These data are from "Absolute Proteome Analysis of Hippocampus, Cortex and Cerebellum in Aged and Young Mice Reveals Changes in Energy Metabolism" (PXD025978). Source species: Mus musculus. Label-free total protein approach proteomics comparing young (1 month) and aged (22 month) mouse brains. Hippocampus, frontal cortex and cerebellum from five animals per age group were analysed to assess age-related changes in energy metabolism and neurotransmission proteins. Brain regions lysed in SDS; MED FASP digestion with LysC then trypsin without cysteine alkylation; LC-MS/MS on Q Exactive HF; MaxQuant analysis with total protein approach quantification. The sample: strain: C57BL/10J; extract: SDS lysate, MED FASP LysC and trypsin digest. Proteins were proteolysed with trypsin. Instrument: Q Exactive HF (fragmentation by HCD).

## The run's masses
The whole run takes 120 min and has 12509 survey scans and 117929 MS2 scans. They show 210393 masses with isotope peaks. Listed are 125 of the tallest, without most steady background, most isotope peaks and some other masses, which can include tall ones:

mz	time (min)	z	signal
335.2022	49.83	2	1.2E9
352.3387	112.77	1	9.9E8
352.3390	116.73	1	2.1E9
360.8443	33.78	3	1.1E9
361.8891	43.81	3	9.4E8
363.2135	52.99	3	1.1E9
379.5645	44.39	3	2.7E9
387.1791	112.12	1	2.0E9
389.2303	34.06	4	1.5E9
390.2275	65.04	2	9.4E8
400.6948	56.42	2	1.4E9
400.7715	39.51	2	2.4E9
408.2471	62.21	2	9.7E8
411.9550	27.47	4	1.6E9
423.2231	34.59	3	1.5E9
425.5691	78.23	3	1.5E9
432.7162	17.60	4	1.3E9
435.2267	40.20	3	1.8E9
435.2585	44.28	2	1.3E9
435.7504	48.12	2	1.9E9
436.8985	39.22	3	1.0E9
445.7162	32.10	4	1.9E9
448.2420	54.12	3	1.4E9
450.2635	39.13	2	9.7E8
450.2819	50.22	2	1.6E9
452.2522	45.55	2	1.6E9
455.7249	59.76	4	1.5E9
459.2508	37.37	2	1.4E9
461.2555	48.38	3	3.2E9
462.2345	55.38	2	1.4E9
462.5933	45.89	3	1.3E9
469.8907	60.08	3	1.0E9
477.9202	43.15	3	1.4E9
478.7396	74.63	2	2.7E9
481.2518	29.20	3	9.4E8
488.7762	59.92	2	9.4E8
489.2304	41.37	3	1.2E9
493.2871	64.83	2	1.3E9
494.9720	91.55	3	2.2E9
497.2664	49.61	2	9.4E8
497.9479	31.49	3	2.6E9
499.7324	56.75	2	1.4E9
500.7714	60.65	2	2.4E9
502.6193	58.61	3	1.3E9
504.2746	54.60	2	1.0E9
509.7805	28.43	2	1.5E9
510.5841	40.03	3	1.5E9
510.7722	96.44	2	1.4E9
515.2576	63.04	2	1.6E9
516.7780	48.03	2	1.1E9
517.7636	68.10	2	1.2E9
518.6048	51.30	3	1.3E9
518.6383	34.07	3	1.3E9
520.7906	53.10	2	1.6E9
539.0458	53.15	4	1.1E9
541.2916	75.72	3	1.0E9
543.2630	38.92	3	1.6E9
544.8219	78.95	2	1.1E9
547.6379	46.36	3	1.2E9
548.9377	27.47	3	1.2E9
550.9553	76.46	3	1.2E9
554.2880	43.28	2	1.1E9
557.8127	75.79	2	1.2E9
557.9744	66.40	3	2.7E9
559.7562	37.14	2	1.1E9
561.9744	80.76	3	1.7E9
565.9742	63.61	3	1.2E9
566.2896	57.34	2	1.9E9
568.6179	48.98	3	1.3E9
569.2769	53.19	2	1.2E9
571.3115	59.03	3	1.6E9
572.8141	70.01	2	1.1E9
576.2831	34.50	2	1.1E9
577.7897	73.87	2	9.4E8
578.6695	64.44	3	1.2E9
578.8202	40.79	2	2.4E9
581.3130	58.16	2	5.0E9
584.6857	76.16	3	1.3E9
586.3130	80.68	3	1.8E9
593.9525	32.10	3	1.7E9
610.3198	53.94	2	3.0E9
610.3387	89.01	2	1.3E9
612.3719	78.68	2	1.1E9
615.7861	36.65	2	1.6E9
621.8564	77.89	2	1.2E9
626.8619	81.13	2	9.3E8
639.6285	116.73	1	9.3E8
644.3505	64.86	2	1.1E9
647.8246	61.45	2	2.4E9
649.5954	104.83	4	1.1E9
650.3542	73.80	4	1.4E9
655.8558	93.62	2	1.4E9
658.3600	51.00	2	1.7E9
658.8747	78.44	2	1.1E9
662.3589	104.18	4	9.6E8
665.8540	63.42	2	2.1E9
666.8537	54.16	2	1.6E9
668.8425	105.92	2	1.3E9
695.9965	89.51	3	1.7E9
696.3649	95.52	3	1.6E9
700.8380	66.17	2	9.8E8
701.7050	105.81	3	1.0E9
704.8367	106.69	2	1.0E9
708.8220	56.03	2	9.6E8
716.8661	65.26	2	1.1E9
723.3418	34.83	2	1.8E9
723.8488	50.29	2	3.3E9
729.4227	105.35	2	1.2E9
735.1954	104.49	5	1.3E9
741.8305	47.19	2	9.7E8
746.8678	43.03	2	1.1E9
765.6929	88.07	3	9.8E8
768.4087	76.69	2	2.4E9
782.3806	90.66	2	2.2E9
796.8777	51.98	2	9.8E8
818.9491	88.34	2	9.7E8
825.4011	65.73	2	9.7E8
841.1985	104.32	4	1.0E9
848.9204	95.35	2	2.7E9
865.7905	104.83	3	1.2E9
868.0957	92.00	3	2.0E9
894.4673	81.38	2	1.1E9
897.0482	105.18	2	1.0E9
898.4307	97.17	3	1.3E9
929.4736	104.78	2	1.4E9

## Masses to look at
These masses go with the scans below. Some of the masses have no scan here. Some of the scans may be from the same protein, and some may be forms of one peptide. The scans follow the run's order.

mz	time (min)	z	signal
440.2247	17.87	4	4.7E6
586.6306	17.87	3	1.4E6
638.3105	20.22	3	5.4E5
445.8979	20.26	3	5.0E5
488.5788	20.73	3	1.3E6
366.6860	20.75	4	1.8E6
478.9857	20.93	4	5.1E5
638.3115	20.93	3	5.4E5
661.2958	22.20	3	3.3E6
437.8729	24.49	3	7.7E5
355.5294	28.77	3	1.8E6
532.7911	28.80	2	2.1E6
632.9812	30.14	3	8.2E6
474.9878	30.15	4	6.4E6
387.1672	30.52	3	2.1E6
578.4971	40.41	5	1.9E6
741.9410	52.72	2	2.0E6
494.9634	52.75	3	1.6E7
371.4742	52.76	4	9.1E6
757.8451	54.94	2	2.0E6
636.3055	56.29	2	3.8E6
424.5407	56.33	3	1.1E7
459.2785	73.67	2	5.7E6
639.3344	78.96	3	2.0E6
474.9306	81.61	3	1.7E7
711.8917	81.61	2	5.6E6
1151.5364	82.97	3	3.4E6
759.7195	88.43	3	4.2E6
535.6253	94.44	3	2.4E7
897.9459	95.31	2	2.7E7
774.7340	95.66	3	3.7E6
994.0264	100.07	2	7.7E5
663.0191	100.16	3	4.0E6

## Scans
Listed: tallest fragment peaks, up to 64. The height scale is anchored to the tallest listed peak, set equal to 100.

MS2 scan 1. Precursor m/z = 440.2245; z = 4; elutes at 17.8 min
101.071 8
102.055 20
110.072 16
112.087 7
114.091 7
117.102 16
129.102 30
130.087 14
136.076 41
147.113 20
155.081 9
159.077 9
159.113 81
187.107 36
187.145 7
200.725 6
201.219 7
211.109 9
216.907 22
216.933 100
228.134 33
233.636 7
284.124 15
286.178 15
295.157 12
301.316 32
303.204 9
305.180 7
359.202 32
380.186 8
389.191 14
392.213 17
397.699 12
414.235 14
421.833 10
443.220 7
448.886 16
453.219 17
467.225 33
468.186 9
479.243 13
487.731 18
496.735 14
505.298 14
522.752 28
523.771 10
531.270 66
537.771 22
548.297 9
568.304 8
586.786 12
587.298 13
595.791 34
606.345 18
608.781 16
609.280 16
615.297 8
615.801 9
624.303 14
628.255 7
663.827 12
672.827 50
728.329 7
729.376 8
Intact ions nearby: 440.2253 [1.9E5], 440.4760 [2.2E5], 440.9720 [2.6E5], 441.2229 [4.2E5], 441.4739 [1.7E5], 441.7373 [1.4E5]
Identified fragments:
* 101.071 = imm Q
* 102.055 = imm E
* 112.087 = imm R-17
* 129.102 = y1-18
* 130.087 = y1-17
* 147.113 = y1
* 159.113 = a2
* 187.107 = b2
* 284.124 = int. PGE
* 286.178 = b3
* 359.202 = y5^2+
* 414.235 = b4
* 448.886 = y12^3+
* 522.752 = y9-17^2+
* 531.270 = y9^2+
* 568.304 = b6
* 586.786 = y10-18^2+
* 595.791 = y10^2+
* 615.297 = y11-18^2+
* 615.801 = y11-18^2+ isotope
* 624.303 = y11^2+
* 672.827 = y12^2+
First choice: SVVQPGEGTADERERK
Probability correct: 99%
Other candidates: n/a

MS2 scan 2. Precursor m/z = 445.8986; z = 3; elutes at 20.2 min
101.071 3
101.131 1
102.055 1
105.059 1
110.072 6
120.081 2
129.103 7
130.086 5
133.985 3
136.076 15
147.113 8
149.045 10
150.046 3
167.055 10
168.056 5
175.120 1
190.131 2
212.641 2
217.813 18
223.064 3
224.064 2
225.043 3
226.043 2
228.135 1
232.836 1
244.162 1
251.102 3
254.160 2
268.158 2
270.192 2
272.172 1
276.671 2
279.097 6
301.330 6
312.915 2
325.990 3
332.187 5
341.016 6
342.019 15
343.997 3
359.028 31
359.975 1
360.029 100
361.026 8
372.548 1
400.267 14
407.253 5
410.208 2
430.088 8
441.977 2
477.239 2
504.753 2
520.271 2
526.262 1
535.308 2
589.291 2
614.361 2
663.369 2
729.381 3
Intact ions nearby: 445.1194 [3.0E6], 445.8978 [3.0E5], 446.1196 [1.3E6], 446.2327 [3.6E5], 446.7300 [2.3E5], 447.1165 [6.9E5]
Identified fragments:
* 101.071 = imm Q
* 102.055 = imm E
* 110.072 = imm H
* 120.081 = imm F
* 129.103 = y1-18
* 130.086 = y1-17
* 136.076 = imm Y
* 147.113 = y1
* 268.158 = b4^2+
* 270.192 = b2
* 332.187 = b5^2+
* 407.253 = b3
* 504.753 = b8-18^2+
* 535.308 = b4
* 663.369 = b5
First choice: RLHQQFESYK
Probability correct: 99%
Other candidates: n/a

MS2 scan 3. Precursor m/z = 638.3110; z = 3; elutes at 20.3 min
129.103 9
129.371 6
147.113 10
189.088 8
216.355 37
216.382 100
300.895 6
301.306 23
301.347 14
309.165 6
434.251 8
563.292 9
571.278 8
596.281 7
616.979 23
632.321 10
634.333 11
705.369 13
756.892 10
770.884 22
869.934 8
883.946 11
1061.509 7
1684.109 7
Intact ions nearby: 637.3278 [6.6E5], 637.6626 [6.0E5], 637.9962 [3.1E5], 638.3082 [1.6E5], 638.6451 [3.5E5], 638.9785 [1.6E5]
Identified fragments:
* 129.103 = y1-18
* 147.113 = y1
* 189.088 = b2
* 434.251 = y3
* 563.292 = y4
* 616.979 = precursor-64^3+
* 632.321 = precursor-18^3+
* 634.333 = y5
* 705.369 = y6
* 1061.509 = b10
First choice: STIQRSTETGM(ox)AAEMRK
Probability correct: 90%
Other candidates: n/a

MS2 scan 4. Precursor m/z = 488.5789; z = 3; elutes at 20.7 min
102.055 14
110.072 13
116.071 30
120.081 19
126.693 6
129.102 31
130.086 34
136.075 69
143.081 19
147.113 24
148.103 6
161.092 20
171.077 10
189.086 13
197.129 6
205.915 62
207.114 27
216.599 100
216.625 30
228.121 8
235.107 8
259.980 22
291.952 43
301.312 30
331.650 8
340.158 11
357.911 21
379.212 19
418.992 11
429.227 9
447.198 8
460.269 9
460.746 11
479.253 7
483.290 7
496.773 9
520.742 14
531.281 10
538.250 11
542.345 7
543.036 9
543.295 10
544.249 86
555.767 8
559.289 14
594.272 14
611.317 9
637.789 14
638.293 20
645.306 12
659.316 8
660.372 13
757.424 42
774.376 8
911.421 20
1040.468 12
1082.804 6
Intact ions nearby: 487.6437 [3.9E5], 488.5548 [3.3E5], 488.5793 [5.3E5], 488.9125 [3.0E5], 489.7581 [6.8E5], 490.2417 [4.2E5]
Identified fragments:
* 102.055 = imm E
* 129.102 = y1-18
* 130.086 = y1-17
* 136.075 = imm Y
* 147.113 = y1
* 379.212 = y6^2+
* 429.227 = b4
* 460.746 = y7^2+
* 538.250 = b9^2+
* 544.249 = b5
* 611.317 = int. PDRLE
* 659.316 = b11^2+
* 660.372 = y5
* 757.424 = y6
First choice: GRSQDYPDRLEK
Probability correct: 99%
Other candidates: n/a

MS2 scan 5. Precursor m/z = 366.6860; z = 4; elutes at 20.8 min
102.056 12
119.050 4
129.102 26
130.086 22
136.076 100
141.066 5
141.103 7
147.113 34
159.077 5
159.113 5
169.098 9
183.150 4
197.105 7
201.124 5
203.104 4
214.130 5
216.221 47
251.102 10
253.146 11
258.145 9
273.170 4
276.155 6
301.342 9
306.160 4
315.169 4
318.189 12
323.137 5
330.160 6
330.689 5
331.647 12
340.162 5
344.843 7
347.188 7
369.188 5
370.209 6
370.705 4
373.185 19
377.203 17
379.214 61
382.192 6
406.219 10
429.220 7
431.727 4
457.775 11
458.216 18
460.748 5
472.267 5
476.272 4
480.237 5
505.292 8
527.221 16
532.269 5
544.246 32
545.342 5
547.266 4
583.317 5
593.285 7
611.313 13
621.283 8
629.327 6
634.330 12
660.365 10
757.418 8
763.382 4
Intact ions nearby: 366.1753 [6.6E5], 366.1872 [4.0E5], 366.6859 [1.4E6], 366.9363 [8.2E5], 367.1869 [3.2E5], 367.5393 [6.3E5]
Same neutral mass as scan 4, in a different charge state and at about the same time. Shared peaks include that scan's b4, b5, y1, y5, y6, y6^2+ and y7^2+.
Identified fragments:
* 102.056 = imm E
* 129.102 = y1-18
* 130.086 = y1-17
* 136.076 = imm Y
* 147.113 = y1
* 197.105 = b2-17
* 214.130 = b2
* 253.146 = y6^3+
* 258.145 = y2-18
* 273.170 = y4^2+
* 276.155 = y2
* 330.689 = y5^2+
* 369.188 = int. PDR
* 370.209 = y6-18^2+
* 370.705 = y6-17^2+
* 379.214 = y6^2+
* 429.220 = b4
* 460.748 = y7^2+
* 527.221 = b5-17
* 544.246 = b5
* 545.342 = y4
* 611.313 = int. PDRLE
* 660.365 = y5
* 757.418 = y6
First choice: GRSQDYPDRLEK
Probability correct: 99%
Other candidates: n/a

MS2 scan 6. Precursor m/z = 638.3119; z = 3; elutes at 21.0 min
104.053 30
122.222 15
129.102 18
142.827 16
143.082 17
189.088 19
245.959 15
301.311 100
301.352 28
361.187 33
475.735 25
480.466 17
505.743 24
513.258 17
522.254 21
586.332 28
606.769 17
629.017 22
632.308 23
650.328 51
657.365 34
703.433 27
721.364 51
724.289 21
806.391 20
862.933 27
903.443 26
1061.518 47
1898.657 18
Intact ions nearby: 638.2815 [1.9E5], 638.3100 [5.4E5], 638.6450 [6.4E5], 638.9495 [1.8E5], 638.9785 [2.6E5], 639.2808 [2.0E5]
Identified fragments:
* 104.053 = imm M
* 129.102 = y1-18
* 143.082 = int. AA
* 189.088 = b2
* 361.187 = y6^2+
* 505.743 = y9^2+
* 522.254 = b10-18^2+
* 586.332 = b5
* 632.308 = b12^2+
* 650.328 = y5
* 657.365 = y6-64
* 721.364 = y6
* 806.391 = y14^2+
* 862.933 = y15^2+
* 903.443 = b8
* 1061.518 = b10
First choice: STIQRSTETGMAAEM(ox)RK
Probability correct: 90%
Other candidates: n/a

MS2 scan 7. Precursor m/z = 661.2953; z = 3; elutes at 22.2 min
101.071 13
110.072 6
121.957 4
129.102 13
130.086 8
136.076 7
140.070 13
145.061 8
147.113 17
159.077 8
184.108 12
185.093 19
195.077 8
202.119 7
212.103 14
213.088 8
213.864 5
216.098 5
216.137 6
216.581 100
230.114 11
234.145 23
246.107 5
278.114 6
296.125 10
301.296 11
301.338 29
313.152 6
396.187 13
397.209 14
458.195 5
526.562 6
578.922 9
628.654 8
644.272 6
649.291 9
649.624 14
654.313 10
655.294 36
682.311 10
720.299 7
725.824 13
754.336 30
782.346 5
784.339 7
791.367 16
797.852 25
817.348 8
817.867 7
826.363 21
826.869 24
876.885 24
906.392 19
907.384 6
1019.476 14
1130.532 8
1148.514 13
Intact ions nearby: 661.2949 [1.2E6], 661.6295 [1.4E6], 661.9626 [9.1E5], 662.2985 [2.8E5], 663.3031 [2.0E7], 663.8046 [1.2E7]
Identified fragments:
* 101.071 = a1
* 110.072 = imm H
* 129.102 = y1-18
* 130.086 = y1-17
* 136.076 = imm Y
* 145.061 = int. GS
* 147.113 = y1
* 159.077 = int. TG
* 202.119 = a2
* 212.103 = b2-18
* 213.088 = b2-17
* 216.098 = int. SQ
* 216.137 = y2-18
* 230.114 = b2
* 234.145 = y2
* 246.107 = int. TGS
* 313.152 = b3-18
* 396.187 = y6^2+
* 397.209 = y3
* 654.313 = y5
* 655.294 = precursor-18^3+
* 682.311 = y11^2+
* 720.299 = b14-18^2+
* 725.824 = y12^2+
* 754.336 = y13^2+
* 784.339 = b15-18^2+
* 791.367 = y6
* 797.852 = y14^2+
* 826.363 = y15^2+
* 826.869 = y15^2+ isotope
* 876.885 = y16^2+
* 906.392 = y7
* 1019.476 = y8
* 1148.514 = y9
First choice: QTTGSGSSQELDHEQYSK
Probability correct: 99%
Other candidates: n/a

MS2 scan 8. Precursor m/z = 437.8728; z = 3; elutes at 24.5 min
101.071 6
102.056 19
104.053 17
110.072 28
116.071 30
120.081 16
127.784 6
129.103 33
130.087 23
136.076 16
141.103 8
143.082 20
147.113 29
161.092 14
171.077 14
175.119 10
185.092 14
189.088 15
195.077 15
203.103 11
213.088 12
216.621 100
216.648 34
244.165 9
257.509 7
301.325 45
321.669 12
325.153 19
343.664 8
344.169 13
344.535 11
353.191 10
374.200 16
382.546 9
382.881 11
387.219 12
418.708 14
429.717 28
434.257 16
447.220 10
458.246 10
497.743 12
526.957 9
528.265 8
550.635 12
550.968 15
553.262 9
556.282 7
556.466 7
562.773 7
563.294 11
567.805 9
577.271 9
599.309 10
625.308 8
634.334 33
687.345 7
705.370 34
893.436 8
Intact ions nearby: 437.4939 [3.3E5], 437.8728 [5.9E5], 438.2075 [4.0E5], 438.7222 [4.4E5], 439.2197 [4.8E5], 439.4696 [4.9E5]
Against scan 3, this peptide measures about 601.31 Da lighter. Recurring here: that scan's b2, y1, y3, y4, y5 and y6.
Identified fragments:
* 102.056 = imm E
* 104.053 = imm M
* 129.103 = y1-18
* 130.087 = y1-17
* 147.113 = y1
* 161.092 = a2
* 171.077 = b2-18
* 189.088 = b2
* 353.191 = y6^2+
* 418.708 = y7^2+
* 434.257 = y3
* 447.220 = y8^2+
* 497.743 = y9^2+
* 553.262 = y10-18^2+
* 563.294 = y4
* 634.334 = y5
* 705.370 = y6
* 893.436 = y8
First choice: STETGMAAEMRK
Probability correct: 99%
Other candidates: n/a

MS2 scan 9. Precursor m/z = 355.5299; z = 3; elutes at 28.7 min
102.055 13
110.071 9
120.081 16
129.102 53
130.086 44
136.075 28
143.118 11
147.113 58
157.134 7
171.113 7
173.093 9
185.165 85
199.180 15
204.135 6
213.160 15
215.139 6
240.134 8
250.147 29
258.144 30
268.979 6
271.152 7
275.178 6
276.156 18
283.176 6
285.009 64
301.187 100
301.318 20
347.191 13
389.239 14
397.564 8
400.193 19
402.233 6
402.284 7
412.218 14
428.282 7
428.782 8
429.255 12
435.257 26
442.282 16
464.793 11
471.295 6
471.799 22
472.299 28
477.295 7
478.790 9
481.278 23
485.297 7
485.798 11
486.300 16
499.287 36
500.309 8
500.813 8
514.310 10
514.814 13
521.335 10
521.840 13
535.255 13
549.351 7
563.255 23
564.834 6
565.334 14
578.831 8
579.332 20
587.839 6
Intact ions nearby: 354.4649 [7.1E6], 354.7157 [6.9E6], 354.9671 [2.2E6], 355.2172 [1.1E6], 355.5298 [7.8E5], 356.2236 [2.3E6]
Identified fragments:
* 102.055 = imm E
* 129.102 = y1-18
* 130.086 = y1-17
* 136.075 = imm Y
* 147.113 = y1
* 258.144 = y2-18
* 271.152 = b2
* 276.156 = y2
* 389.239 = y3
* 400.193 = b3
* 485.297 = y4-17
* 563.255 = b4
First choice: NREYLIEK
Probability correct: 99%
Other candidates: n/a

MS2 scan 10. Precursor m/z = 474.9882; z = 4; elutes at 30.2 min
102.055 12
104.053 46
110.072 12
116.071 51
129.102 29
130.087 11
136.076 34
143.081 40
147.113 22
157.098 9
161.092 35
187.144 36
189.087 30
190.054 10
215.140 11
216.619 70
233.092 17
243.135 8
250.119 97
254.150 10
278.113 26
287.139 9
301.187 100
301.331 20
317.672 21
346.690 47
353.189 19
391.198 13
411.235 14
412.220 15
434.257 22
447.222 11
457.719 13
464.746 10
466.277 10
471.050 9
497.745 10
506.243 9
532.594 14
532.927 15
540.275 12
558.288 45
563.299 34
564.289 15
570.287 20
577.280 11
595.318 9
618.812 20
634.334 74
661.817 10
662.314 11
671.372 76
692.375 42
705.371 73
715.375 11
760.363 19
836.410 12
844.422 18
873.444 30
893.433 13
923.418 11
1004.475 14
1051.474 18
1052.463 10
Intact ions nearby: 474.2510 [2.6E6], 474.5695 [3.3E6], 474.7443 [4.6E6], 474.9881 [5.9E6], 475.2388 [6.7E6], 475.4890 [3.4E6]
Compared with scan 3, this peptide measures about 15.99 Da lighter. Recurring here: that scan's b2, y1, y3, y4, y5 and y6.
Identified fragments:
* 102.055 = imm E
* 104.053 = imm M
* 129.102 = y1-18
* 130.087 = y1-17
* 147.113 = y1
* 161.092 = a2
* 189.087 = b2
* 317.672 = y5^2+
* 353.189 = y6^2+
* 412.220 = b4-18
* 434.257 = y3
* 447.222 = y8^2+
* 497.745 = y9^2+
* 532.594 = y14^3+
* 532.927 = y14^3+ isotope
* 563.299 = y4
* 570.287 = y15^3+
* 634.334 = y5
* 705.371 = y6
* 836.410 = y7
* 893.433 = y8
First choice: STIQRSTETGMAAEMRK
Probability correct: 99%
Other candidates: n/a

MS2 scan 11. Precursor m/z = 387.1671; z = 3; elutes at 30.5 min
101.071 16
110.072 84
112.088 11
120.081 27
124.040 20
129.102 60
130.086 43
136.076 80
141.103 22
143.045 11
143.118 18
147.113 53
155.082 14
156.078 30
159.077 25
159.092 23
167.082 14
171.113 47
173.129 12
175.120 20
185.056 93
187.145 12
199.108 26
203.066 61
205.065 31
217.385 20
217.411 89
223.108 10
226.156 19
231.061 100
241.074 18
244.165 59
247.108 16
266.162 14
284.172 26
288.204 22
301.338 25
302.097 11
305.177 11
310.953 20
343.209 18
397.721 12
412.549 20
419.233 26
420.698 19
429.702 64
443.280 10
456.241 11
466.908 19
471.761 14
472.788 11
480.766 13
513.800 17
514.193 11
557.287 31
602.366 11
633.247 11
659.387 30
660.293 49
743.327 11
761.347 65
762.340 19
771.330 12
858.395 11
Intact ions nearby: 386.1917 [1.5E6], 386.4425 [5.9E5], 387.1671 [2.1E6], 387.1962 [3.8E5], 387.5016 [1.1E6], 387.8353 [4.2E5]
Identified fragments:
* 110.072 = imm H
* 129.102 = y1-18
* 130.086 = y1-17
* 147.113 = y1
* 203.066 = a2
* 231.061 = b2
* 266.162 = y2-18
* 284.172 = y2
* 302.097 = b3
* 420.698 = y8-18^2+
* 429.702 = y8^2+
* 557.287 = y5
* 660.293 = y6
* 743.327 = y7-18
* 761.347 = y7
* 858.395 = y8
First choice: DDAPTCGICHK
Probability correct: 99%
Other candidates: n/a

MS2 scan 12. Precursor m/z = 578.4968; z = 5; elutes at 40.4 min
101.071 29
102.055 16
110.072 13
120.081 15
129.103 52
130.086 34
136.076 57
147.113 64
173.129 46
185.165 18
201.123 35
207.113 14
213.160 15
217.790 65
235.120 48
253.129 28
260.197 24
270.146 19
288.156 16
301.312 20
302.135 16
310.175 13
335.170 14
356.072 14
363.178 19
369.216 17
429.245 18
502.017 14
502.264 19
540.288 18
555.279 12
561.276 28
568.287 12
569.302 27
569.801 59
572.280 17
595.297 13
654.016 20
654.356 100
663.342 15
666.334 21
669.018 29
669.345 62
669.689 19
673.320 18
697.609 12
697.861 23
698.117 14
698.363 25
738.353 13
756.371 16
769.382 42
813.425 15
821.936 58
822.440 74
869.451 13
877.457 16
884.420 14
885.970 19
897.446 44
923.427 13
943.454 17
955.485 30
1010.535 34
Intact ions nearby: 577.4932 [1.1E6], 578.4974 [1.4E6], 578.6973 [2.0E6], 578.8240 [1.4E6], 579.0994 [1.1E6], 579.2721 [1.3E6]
Identified fragments:
* 101.071 = imm Q
* 102.055 = imm E
* 110.072 = imm H
* 120.081 = imm F
* 129.103 = y1-18
* 130.086 = y1-17
* 136.076 = imm Y
* 147.113 = y1
* 310.175 = y2
* 335.170 = b6^2+
* 363.178 = int. QPH
* 540.288 = b5
* 568.287 = int. PRNAE
* 654.016 = b17^3+
* 669.018 = y16^3+
* 673.320 = y5
* 738.353 = b7-18
* 756.371 = b7
* 813.425 = y13-17^2+
* 821.936 = y13^2+
* 822.440 = y13^2+ isotope
* 877.457 = y14-17^2+
* 884.420 = b8
* 885.970 = y14^2+
* 897.446 = y22^3+
First choice: TPRNAESQPHQPPLRLHQQFESYK
Probability correct: 90%
Other candidates: n/a

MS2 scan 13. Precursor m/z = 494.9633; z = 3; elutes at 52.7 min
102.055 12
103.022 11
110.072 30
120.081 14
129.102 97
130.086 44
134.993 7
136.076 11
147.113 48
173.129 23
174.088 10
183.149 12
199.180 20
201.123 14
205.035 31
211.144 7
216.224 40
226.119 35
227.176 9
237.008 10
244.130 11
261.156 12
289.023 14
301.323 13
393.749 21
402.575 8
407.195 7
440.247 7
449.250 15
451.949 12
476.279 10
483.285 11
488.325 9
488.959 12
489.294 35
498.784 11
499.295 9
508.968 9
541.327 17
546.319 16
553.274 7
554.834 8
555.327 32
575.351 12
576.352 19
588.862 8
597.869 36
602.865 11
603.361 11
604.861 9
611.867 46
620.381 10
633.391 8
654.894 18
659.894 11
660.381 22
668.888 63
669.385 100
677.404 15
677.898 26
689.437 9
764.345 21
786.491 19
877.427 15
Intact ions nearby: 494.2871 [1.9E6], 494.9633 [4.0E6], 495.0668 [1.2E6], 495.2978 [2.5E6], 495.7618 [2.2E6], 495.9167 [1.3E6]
Identified fragments:
* 102.055 = a1
* 129.102 = y1-18
* 130.086 = y1-17
* 147.113 = y1
* 244.130 = y2-17
* 261.156 = y2
* 440.247 = b8-18^2+
* 449.250 = b8^2+
* 451.949 = y12^3+
* 488.959 = precursor-18^3+
* 489.294 = precursor-17^3+
* 498.784 = b9^2+
* 546.319 = b10-18^2+
* 553.274 = b5-18
* 555.327 = b10^2+
* 602.865 = b11-18^2+
* 603.361 = b11-17^2+
* 611.867 = b11^2+
* 660.381 = b12-17^2+
* 668.888 = b12^2+
* 669.385 = b12^2+ isotope
First choice: EGDRLIGRVILNK
Probability correct: 90%
Other candidates: n/a

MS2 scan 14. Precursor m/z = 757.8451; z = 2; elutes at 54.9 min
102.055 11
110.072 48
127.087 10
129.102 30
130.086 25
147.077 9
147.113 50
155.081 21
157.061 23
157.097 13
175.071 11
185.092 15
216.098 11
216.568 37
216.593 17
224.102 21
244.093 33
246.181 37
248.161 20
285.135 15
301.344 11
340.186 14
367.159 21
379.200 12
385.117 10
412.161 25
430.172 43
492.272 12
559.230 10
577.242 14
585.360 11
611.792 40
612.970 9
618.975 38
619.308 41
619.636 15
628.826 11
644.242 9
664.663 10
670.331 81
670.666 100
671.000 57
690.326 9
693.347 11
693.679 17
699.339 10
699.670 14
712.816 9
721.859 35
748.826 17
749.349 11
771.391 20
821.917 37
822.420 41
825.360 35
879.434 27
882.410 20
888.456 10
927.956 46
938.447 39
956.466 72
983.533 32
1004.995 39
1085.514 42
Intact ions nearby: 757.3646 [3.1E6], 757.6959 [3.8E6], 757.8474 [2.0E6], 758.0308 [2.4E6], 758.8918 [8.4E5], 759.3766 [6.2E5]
Identified fragments:
* 102.055 = a1
* 110.072 = imm H
* 129.102 = y1-18
* 130.086 = y1-17
* 147.113 = y1
* 248.161 = y2
* 379.200 = y3
* 412.161 = b3-18
* 430.172 = b3
* 559.230 = b4-18
* 577.242 = b4
* 611.792 = y10^2+
* 690.326 = b5
* 825.360 = y7
* 938.447 = y8
* 1085.514 = y9
First choice: EYHFISTEEMTK
Probability correct: 99%
Other candidates: n/a

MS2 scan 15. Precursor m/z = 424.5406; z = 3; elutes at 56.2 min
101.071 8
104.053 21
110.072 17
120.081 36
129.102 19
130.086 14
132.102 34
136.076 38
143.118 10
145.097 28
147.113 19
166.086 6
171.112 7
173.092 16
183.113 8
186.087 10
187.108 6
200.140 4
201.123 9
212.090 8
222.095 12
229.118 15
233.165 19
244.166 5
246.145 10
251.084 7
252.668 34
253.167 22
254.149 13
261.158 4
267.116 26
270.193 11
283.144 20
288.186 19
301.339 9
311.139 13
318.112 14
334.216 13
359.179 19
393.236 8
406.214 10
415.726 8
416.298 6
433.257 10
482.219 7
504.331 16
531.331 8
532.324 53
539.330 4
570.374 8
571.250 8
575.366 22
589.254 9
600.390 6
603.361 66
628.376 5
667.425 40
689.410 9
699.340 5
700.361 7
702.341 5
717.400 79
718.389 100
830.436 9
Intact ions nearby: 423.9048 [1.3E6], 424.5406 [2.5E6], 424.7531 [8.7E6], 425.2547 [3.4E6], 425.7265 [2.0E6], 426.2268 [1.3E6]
Identified fragments:
* 104.053 = imm M
* 120.081 = imm F
* 129.102 = y1-18
* 130.086 = y1-17
* 136.076 = imm Y
* 147.113 = y1
* 166.086 = y3-18^2+
* 267.116 = a2
* 359.179 = y6^2+
* 415.726 = y7^2+
* 699.340 = y6-18
* 830.436 = y7
First choice: MYFLPDRSDK
Probability correct: 90%
Other candidates: n/a

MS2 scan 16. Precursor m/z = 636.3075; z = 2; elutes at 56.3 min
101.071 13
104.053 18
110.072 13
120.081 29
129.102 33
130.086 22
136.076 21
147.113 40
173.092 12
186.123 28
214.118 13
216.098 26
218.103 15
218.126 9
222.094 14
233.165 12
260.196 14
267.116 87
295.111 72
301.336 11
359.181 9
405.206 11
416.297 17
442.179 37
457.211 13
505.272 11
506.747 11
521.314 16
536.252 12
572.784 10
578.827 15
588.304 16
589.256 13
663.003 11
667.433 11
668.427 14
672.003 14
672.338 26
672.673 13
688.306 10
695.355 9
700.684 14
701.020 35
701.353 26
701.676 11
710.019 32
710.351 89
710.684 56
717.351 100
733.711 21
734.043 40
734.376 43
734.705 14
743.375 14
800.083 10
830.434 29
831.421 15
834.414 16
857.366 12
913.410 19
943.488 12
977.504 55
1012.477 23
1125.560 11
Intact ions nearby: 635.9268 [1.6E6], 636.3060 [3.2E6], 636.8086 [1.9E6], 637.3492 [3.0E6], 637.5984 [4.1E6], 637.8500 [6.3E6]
The same neutral mass as scan 15, at another charge and at about the same time. Shared peaks include that scan's y1, y6^2+ and y7.
Identified fragments:
* 104.053 = imm M
* 120.081 = imm F
* 129.102 = y1-18
* 130.086 = y1-17
* 136.076 = imm Y
* 147.113 = y1
* 267.116 = a2
* 295.111 = b2
* 359.181 = y6^2+
* 442.179 = b3
* 505.272 = y4
* 717.351 = y6
* 830.434 = y7
* 977.504 = y8
First choice: MYFLPDRSDK
Probability correct: 99%
Other candidates: n/a

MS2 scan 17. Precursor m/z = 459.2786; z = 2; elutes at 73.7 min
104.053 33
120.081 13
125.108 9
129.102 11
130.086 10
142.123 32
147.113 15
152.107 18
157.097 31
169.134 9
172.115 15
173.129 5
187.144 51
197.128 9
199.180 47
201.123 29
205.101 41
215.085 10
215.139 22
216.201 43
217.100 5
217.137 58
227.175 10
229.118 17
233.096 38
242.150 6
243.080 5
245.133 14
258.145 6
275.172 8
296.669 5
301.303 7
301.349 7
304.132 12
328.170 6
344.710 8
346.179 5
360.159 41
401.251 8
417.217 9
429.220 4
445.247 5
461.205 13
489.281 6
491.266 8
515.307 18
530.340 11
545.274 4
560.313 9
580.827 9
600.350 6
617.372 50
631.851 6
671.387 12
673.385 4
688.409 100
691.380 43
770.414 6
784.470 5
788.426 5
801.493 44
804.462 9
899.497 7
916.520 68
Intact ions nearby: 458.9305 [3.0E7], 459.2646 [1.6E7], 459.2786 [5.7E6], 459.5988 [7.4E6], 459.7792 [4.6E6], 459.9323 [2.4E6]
Identified fragments:
* 129.102 = y1-18
* 130.086 = y1-17
* 147.113 = y1
* 199.180 = a2
* 227.175 = b2
* 258.145 = y2-17
* 275.172 = y2
* 491.266 = y4
* 691.380 = y6
* 804.462 = y7
First choice: LLSLCLQK
Probability correct: 90%
Other candidates: n/a
Further peaks fit a co-eluting peptide: LTMLDIASNRIK [z=3] - b2 215.139, b3 346.179, y4 530.340, y5 617.372, y6 688.409, y7 801.493, y8 916.520

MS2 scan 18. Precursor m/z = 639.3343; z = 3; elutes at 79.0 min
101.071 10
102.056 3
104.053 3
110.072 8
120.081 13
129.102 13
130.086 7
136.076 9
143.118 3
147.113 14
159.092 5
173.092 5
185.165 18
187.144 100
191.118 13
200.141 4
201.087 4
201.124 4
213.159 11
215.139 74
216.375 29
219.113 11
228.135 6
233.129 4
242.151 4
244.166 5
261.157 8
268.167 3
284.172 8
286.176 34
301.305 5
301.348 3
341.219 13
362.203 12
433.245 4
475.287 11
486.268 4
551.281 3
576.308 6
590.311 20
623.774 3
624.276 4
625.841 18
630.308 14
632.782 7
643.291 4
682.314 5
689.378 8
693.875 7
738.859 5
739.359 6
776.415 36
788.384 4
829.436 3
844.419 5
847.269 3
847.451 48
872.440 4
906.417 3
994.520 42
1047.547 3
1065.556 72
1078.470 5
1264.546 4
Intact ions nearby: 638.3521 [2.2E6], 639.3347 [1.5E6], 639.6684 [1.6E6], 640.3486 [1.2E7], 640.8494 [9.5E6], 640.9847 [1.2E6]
Identified fragments:
* 101.071 = imm Q
* 104.053 = imm M
* 110.072 = imm H
* 129.102 = y1-18
* 130.086 = y1-17
* 136.076 = imm Y
* 147.113 = y1
* 159.092 = imm W
* 185.165 = a2
* 213.159 = b2
* 284.172 = y2
* 341.219 = b3
* 623.774 = y10-18^2+
* 624.276 = y10-17^2+
* 632.782 = y10^2+
* 682.314 = y11^2+
* 693.875 = b12^2+
* 738.859 = y12^2+
* 739.359 = y12^2+ isotope
* 788.384 = y13^2+
* 906.417 = y7
* 1078.470 = y9
* 1264.546 = y10
First choice: VLQVIVWGDYGRMDHK
Probability correct: 99%
Other candidates: n/a

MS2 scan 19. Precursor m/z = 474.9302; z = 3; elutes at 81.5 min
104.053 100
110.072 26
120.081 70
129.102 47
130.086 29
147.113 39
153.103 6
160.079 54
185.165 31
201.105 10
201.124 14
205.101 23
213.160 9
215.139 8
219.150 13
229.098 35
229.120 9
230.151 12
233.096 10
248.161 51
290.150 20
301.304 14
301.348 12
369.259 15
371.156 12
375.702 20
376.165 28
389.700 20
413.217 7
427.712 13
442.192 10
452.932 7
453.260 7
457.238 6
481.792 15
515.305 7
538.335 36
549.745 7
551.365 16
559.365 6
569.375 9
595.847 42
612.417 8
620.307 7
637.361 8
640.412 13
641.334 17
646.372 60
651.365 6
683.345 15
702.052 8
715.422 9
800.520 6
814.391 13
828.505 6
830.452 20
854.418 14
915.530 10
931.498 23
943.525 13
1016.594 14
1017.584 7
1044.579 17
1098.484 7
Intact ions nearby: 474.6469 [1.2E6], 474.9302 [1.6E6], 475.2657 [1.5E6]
Identified fragments:
* 104.053 = imm M
* 120.081 = imm F
* 129.102 = y1-18
* 130.086 = y1-17
* 147.113 = y1
* 201.124 = int. DL-28
* 205.101 = a2
* 215.139 = int. IT
* 229.120 = int. DL
* 230.151 = y2-18
* 233.096 = b2
* 248.161 = y2
* 481.792 = y9^2+
* 538.335 = y10^2+
* 595.847 = y11^2+
* 637.361 = y12-18^2+
* 646.372 = y12^2+
First choice: MTDLGRLGAFITK
Probability correct: 99%
Other candidates: n/a

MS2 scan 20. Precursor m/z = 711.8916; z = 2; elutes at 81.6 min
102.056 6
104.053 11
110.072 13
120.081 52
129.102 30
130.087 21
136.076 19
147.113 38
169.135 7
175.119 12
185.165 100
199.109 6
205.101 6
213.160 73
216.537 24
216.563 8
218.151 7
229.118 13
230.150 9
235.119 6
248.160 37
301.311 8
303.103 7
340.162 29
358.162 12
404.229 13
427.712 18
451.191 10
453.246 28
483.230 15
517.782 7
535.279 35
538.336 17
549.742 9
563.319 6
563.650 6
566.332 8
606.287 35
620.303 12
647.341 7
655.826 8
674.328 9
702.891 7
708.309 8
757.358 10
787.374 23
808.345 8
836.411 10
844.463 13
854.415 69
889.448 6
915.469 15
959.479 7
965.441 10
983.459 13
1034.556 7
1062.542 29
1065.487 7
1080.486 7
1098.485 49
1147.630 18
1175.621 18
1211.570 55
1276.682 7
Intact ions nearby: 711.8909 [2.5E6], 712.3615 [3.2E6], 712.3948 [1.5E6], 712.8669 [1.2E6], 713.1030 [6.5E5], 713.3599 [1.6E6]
The same neutral mass as scan 19, at another charge and at about the same time. Shared peaks include scan 19's y1, y2 and y10^2+.
Identified fragments:
* 104.053 = imm M
* 120.081 = imm F
* 129.102 = y1-18
* 130.087 = y1-17
* 147.113 = y1
* 205.101 = a2
* 230.150 = y2-18
* 248.160 = y2
* 538.336 = y10^2+
* 674.328 = b6
* 702.891 = precursor-18^2+
* 915.469 = b9
* 1062.542 = b10
* 1147.630 = a11
* 1175.621 = b11
* 1276.682 = b12
First choice: MTDLGRLGAFITK
Probability correct: 99%
Other candidates: n/a

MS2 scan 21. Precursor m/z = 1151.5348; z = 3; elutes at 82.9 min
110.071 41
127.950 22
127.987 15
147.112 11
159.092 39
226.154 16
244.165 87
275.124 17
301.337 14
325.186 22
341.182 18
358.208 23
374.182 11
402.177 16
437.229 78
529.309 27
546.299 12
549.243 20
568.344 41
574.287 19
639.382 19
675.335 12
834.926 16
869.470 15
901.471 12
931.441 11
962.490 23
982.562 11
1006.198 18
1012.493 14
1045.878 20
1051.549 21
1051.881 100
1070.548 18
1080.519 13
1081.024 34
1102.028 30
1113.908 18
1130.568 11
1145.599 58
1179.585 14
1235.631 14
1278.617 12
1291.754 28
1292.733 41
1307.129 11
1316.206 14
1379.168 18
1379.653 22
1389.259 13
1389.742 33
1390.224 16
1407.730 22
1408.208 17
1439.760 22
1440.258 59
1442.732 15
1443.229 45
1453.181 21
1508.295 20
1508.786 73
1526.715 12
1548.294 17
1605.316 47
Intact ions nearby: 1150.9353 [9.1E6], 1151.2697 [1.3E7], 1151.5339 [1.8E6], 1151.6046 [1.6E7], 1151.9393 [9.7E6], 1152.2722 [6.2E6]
Identified fragments:
* 147.112 = y1
* 159.092 = imm W
* 374.182 = a4
* 402.177 = b4
* 529.309 = y4
* 549.243 = b5
* 901.471 = y8
* 1012.493 = y10-17
* 1102.028 = y22^2+
* 1130.568 = y11
* 1278.617 = y25^2+
* 1307.129 = y26^2+
* 1379.168 = y28^2+
First choice: SGAWFFGSGPQQPSQDGTLSDTATGAGSEVPREK
Probability correct: 90%
Other candidates: n/a
Further peaks fit a co-eluting peptide: IWHHTFYNELRVAPEEHPVLLTEAPLNPK [z=3] - y2 244.165, y3 358.208, b3 437.229, y5 568.344, b4 574.287, y6 639.382, b5 675.335, y8 869.470, y9 982.562, y12 1291.754

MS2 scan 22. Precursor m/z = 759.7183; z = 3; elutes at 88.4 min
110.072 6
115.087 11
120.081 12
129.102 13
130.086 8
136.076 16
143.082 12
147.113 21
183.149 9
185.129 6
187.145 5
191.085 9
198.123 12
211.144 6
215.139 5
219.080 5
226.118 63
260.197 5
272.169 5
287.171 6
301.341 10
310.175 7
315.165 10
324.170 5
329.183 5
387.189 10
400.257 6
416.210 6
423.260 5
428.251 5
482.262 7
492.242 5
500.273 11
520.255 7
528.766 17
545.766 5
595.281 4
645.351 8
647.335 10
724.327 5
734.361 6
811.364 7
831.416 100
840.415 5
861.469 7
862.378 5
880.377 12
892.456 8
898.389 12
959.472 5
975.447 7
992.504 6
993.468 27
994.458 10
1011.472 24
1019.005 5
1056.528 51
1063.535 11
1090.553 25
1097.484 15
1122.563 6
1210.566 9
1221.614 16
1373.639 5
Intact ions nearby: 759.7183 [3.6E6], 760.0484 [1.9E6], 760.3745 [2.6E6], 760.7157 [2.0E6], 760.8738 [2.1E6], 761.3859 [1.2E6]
Identified fragments:
* 110.072 = imm H
* 120.081 = imm F
* 183.149 = int. LP-28
* 198.123 = int. PQ-28
* 211.144 = int. LP
* 226.118 = int. PQ
* 272.169 = y2
* 324.170 = y5^2+
* 416.210 = y7^2+
* 520.255 = y9-17^2+
* 528.766 = y9^2+
* 545.766 = b10-18^2+
* 595.281 = b5
* 647.335 = y5
* 724.327 = b6
* 734.361 = y6
* 811.364 = b7
* 831.416 = y7
* 880.377 = b8-18
* 898.389 = b8
* 959.472 = y8
* 993.468 = b9-18
* 994.458 = b9-17
* 1011.472 = b9
* 1056.528 = y9
* 1221.614 = b11
First choice: LQTHDESSLPLPQPSPFMPR
Probability correct: 99%
Other candidates: n/a

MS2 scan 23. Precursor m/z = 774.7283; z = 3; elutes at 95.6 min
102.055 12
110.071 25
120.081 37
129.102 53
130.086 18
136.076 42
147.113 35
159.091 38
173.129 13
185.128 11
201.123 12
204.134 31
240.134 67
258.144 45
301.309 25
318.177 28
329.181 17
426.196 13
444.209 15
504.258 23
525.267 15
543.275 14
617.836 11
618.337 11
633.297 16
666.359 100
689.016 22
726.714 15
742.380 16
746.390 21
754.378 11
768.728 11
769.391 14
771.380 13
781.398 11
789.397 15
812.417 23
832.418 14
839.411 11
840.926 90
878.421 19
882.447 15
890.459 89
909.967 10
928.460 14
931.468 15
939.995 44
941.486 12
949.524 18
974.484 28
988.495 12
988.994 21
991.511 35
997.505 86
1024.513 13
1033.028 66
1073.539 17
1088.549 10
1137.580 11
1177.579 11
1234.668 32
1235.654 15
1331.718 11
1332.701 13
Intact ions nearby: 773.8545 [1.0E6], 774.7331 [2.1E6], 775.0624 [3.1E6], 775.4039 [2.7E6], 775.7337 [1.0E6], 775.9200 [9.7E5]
Identified fragments:
* 102.055 = imm E
* 110.071 = imm H
* 129.102 = y1-18
* 130.086 = y1-17
* 147.113 = y1
* 159.091 = imm W
* 173.129 = int. SL-28
* 185.128 = int. LA
* 201.123 = int. SL
* 204.134 = y2
* 240.134 = b3-18
* 258.144 = b3
* 318.177 = y3
* 329.181 = b4
* 426.196 = b5-18
* 444.209 = b5
* 504.258 = y4
* 525.267 = b6-18
* 543.275 = b6
* 633.297 = y5
* 689.016 = y19^3+
* 726.714 = y20^3+
* 746.390 = y6
* 768.728 = precursor-18^3+
* 812.417 = y14^2+
* 832.418 = y15-17^2+
* 840.926 = y15^2+
* 890.459 = y16^2+
* 909.967 = b18^2+
* 939.995 = y17^2+
* 974.484 = y8
* 988.495 = y18-18^2+
* 988.994 = y18-17^2+
* 997.505 = y18^2+
* 1024.513 = y19-17^2+
* 1033.028 = y19^2+
* 1088.549 = b21^2+
First choice: GSLADVVGHLRAGDEVLEWNGK
Probability correct: 90%
Other candidates: n/a

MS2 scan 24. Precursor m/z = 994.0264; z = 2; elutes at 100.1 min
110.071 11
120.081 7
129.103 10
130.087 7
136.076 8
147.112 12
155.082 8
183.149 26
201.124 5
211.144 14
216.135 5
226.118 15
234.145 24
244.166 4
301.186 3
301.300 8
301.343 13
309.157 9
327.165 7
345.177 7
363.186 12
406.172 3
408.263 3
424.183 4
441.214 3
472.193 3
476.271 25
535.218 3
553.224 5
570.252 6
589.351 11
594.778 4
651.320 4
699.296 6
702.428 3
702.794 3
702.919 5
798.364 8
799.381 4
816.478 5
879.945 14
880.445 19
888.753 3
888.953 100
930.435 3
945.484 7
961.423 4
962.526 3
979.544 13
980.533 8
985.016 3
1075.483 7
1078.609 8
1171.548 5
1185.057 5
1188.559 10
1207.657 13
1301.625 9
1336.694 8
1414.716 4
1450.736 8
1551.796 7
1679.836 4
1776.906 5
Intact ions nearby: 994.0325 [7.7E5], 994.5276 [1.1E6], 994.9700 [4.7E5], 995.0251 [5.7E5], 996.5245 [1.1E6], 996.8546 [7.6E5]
Identified fragments:
* 129.103 = y1-18
* 130.087 = y1-17
* 136.076 = imm Y
* 147.112 = y1
* 155.082 = int. PG
* 183.149 = a2
* 211.144 = b2
* 216.135 = y2-18
* 226.118 = int. PGA
* 234.145 = y2
* 327.165 = int. PGAT
* 345.177 = y3-18
* 363.186 = y3
* 476.271 = y4
* 570.252 = int. PGATNE
* 589.351 = y5
* 702.428 = y6
* 816.478 = y7
* 879.945 = y16-18^2+
* 880.445 = y16-17^2+
* 888.953 = y16^2+
* 945.484 = y17^2+
* 962.526 = y8-17
* 979.544 = y8
* 985.016 = precursor-18^2+
* 1078.609 = y9
* 1171.548 = b11
* 1207.657 = y10
* 1336.694 = y11
* 1450.736 = y12
* 1551.796 = y13
* 1679.836 = y15
* 1776.906 = y16
First choice: PLPGATNEEVYNIILESK
Probability correct: 99%
Other candidates: n/a

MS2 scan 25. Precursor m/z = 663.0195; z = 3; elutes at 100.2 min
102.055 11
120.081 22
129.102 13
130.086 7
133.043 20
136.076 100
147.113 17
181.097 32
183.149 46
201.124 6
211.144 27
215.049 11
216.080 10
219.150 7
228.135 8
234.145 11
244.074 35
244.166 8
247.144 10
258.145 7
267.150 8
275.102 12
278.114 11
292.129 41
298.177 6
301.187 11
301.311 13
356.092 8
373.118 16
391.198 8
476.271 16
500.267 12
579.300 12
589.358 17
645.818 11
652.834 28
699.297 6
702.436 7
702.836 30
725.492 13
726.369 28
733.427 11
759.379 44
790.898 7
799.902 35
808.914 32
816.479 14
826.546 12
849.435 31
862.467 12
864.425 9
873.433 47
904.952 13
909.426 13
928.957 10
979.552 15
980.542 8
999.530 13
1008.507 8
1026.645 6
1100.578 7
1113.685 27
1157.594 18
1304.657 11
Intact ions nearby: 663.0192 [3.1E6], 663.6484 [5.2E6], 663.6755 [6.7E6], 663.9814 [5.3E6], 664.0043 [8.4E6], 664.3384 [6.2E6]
Same neutral mass as scan 24, at another charge and at about the same time. The peaks in common include that scan's b2, y1, y2, y4, y5, y6, y7 and y8.
Identified fragments:
* 102.055 = imm E
* 129.102 = y1-18
* 130.086 = y1-17
* 136.076 = imm Y
* 147.113 = y1
* 183.149 = a2
* 211.144 = b2
* 234.145 = y2
* 391.198 = int. YNI
* 476.271 = y4
* 589.358 = y5
* 702.436 = y6
* 816.479 = y7
* 909.426 = b9
* 979.552 = y8
* 1008.507 = b10
First choice: PLPGATNEEVYNIILESK
Probability correct: 99%
Other candidates: n/a

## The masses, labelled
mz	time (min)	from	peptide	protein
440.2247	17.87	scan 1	SVVQPGEGTADERERK	Rims1
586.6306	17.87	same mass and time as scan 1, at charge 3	SVVQPGEGTADERERK	Rims1
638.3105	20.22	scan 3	STIQRSTETGM(ox)AAEMRK	Rims1
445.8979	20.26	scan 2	RLHQQFESYK	Rims1
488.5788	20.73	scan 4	GRSQDYPDRLEK	Rims1
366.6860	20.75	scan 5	GRSQDYPDRLEK	Rims1
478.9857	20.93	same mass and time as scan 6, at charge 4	STIQRSTETGMAAEM(ox)RK	Rims1
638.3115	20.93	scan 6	STIQRSTETGMAAEM(ox)RK	Rims1
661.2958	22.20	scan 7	QTTGSGSSQELDHEQYSK	Rims1
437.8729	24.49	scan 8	STETGMAAEMRK	Rims1
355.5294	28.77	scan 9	NREYLIEK	Stk39
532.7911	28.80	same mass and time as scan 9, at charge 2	NREYLIEK	Stk39
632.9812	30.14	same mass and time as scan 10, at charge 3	STIQRSTETGMAAEMRK	Rims1
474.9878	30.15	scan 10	STIQRSTETGMAAEMRK	Rims1
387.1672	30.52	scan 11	DDAPTCGICHK	Rims1
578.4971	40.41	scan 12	TPRNAESQPHQPPLRLHQQFESYK	a variant or close relative of Rims1
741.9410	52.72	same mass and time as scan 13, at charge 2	EGDRLIGRVILNK	Rims1
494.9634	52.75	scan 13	EGDRLIGRVILNK	Rims1
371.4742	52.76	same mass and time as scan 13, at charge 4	EGDRLIGRVILNK	Rims1
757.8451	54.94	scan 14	EYHFISTEEMTK	Mpp1
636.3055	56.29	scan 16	MYFLPDRSDK	Rims1
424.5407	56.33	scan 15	MYFLPDRSDK	Rims1
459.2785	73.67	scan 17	LLSLCLQK	Stk39
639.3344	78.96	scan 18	VLQVIVWGDYGRMDHK	Rims1 (or a close relative)
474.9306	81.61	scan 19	MTDLGRLGAFITK	Rims1
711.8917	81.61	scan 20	MTDLGRLGAFITK	Rims1
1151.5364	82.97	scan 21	SGAWFFGSGPQQPSQDGTLSDTATGAGSEVPREK	Rims1
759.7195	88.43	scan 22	LQTHDESSLPLPQPSPFMPR	Rims1
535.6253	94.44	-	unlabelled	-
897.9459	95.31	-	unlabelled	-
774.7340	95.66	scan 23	GSLADVVGHLRAGDEVLEWNGK	Rims1
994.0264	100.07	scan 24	PLPGATNEEVYNIILESK	Rims1
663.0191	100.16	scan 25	PLPGATNEEVYNIILESK	Rims1

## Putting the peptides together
- Scans 1, 2, 3, 4, 5, 6, 7, 8, 10, 11, 12, 13, 15, 16, 18, 19, 20, 21, 22, 23, 24 and 25: 16 peptides of Regulating synaptic membrane exocytosis protein 1 (Rims1, Q99NE5) or of its close relatives.
- Scans 9 and 17: 2 peptides of STE20/SPS1-related proline-alanine-rich protein kinase (Stk39, Q9Z1W9). These scans cover residues 325-332 and 354-361 of its 556 residues.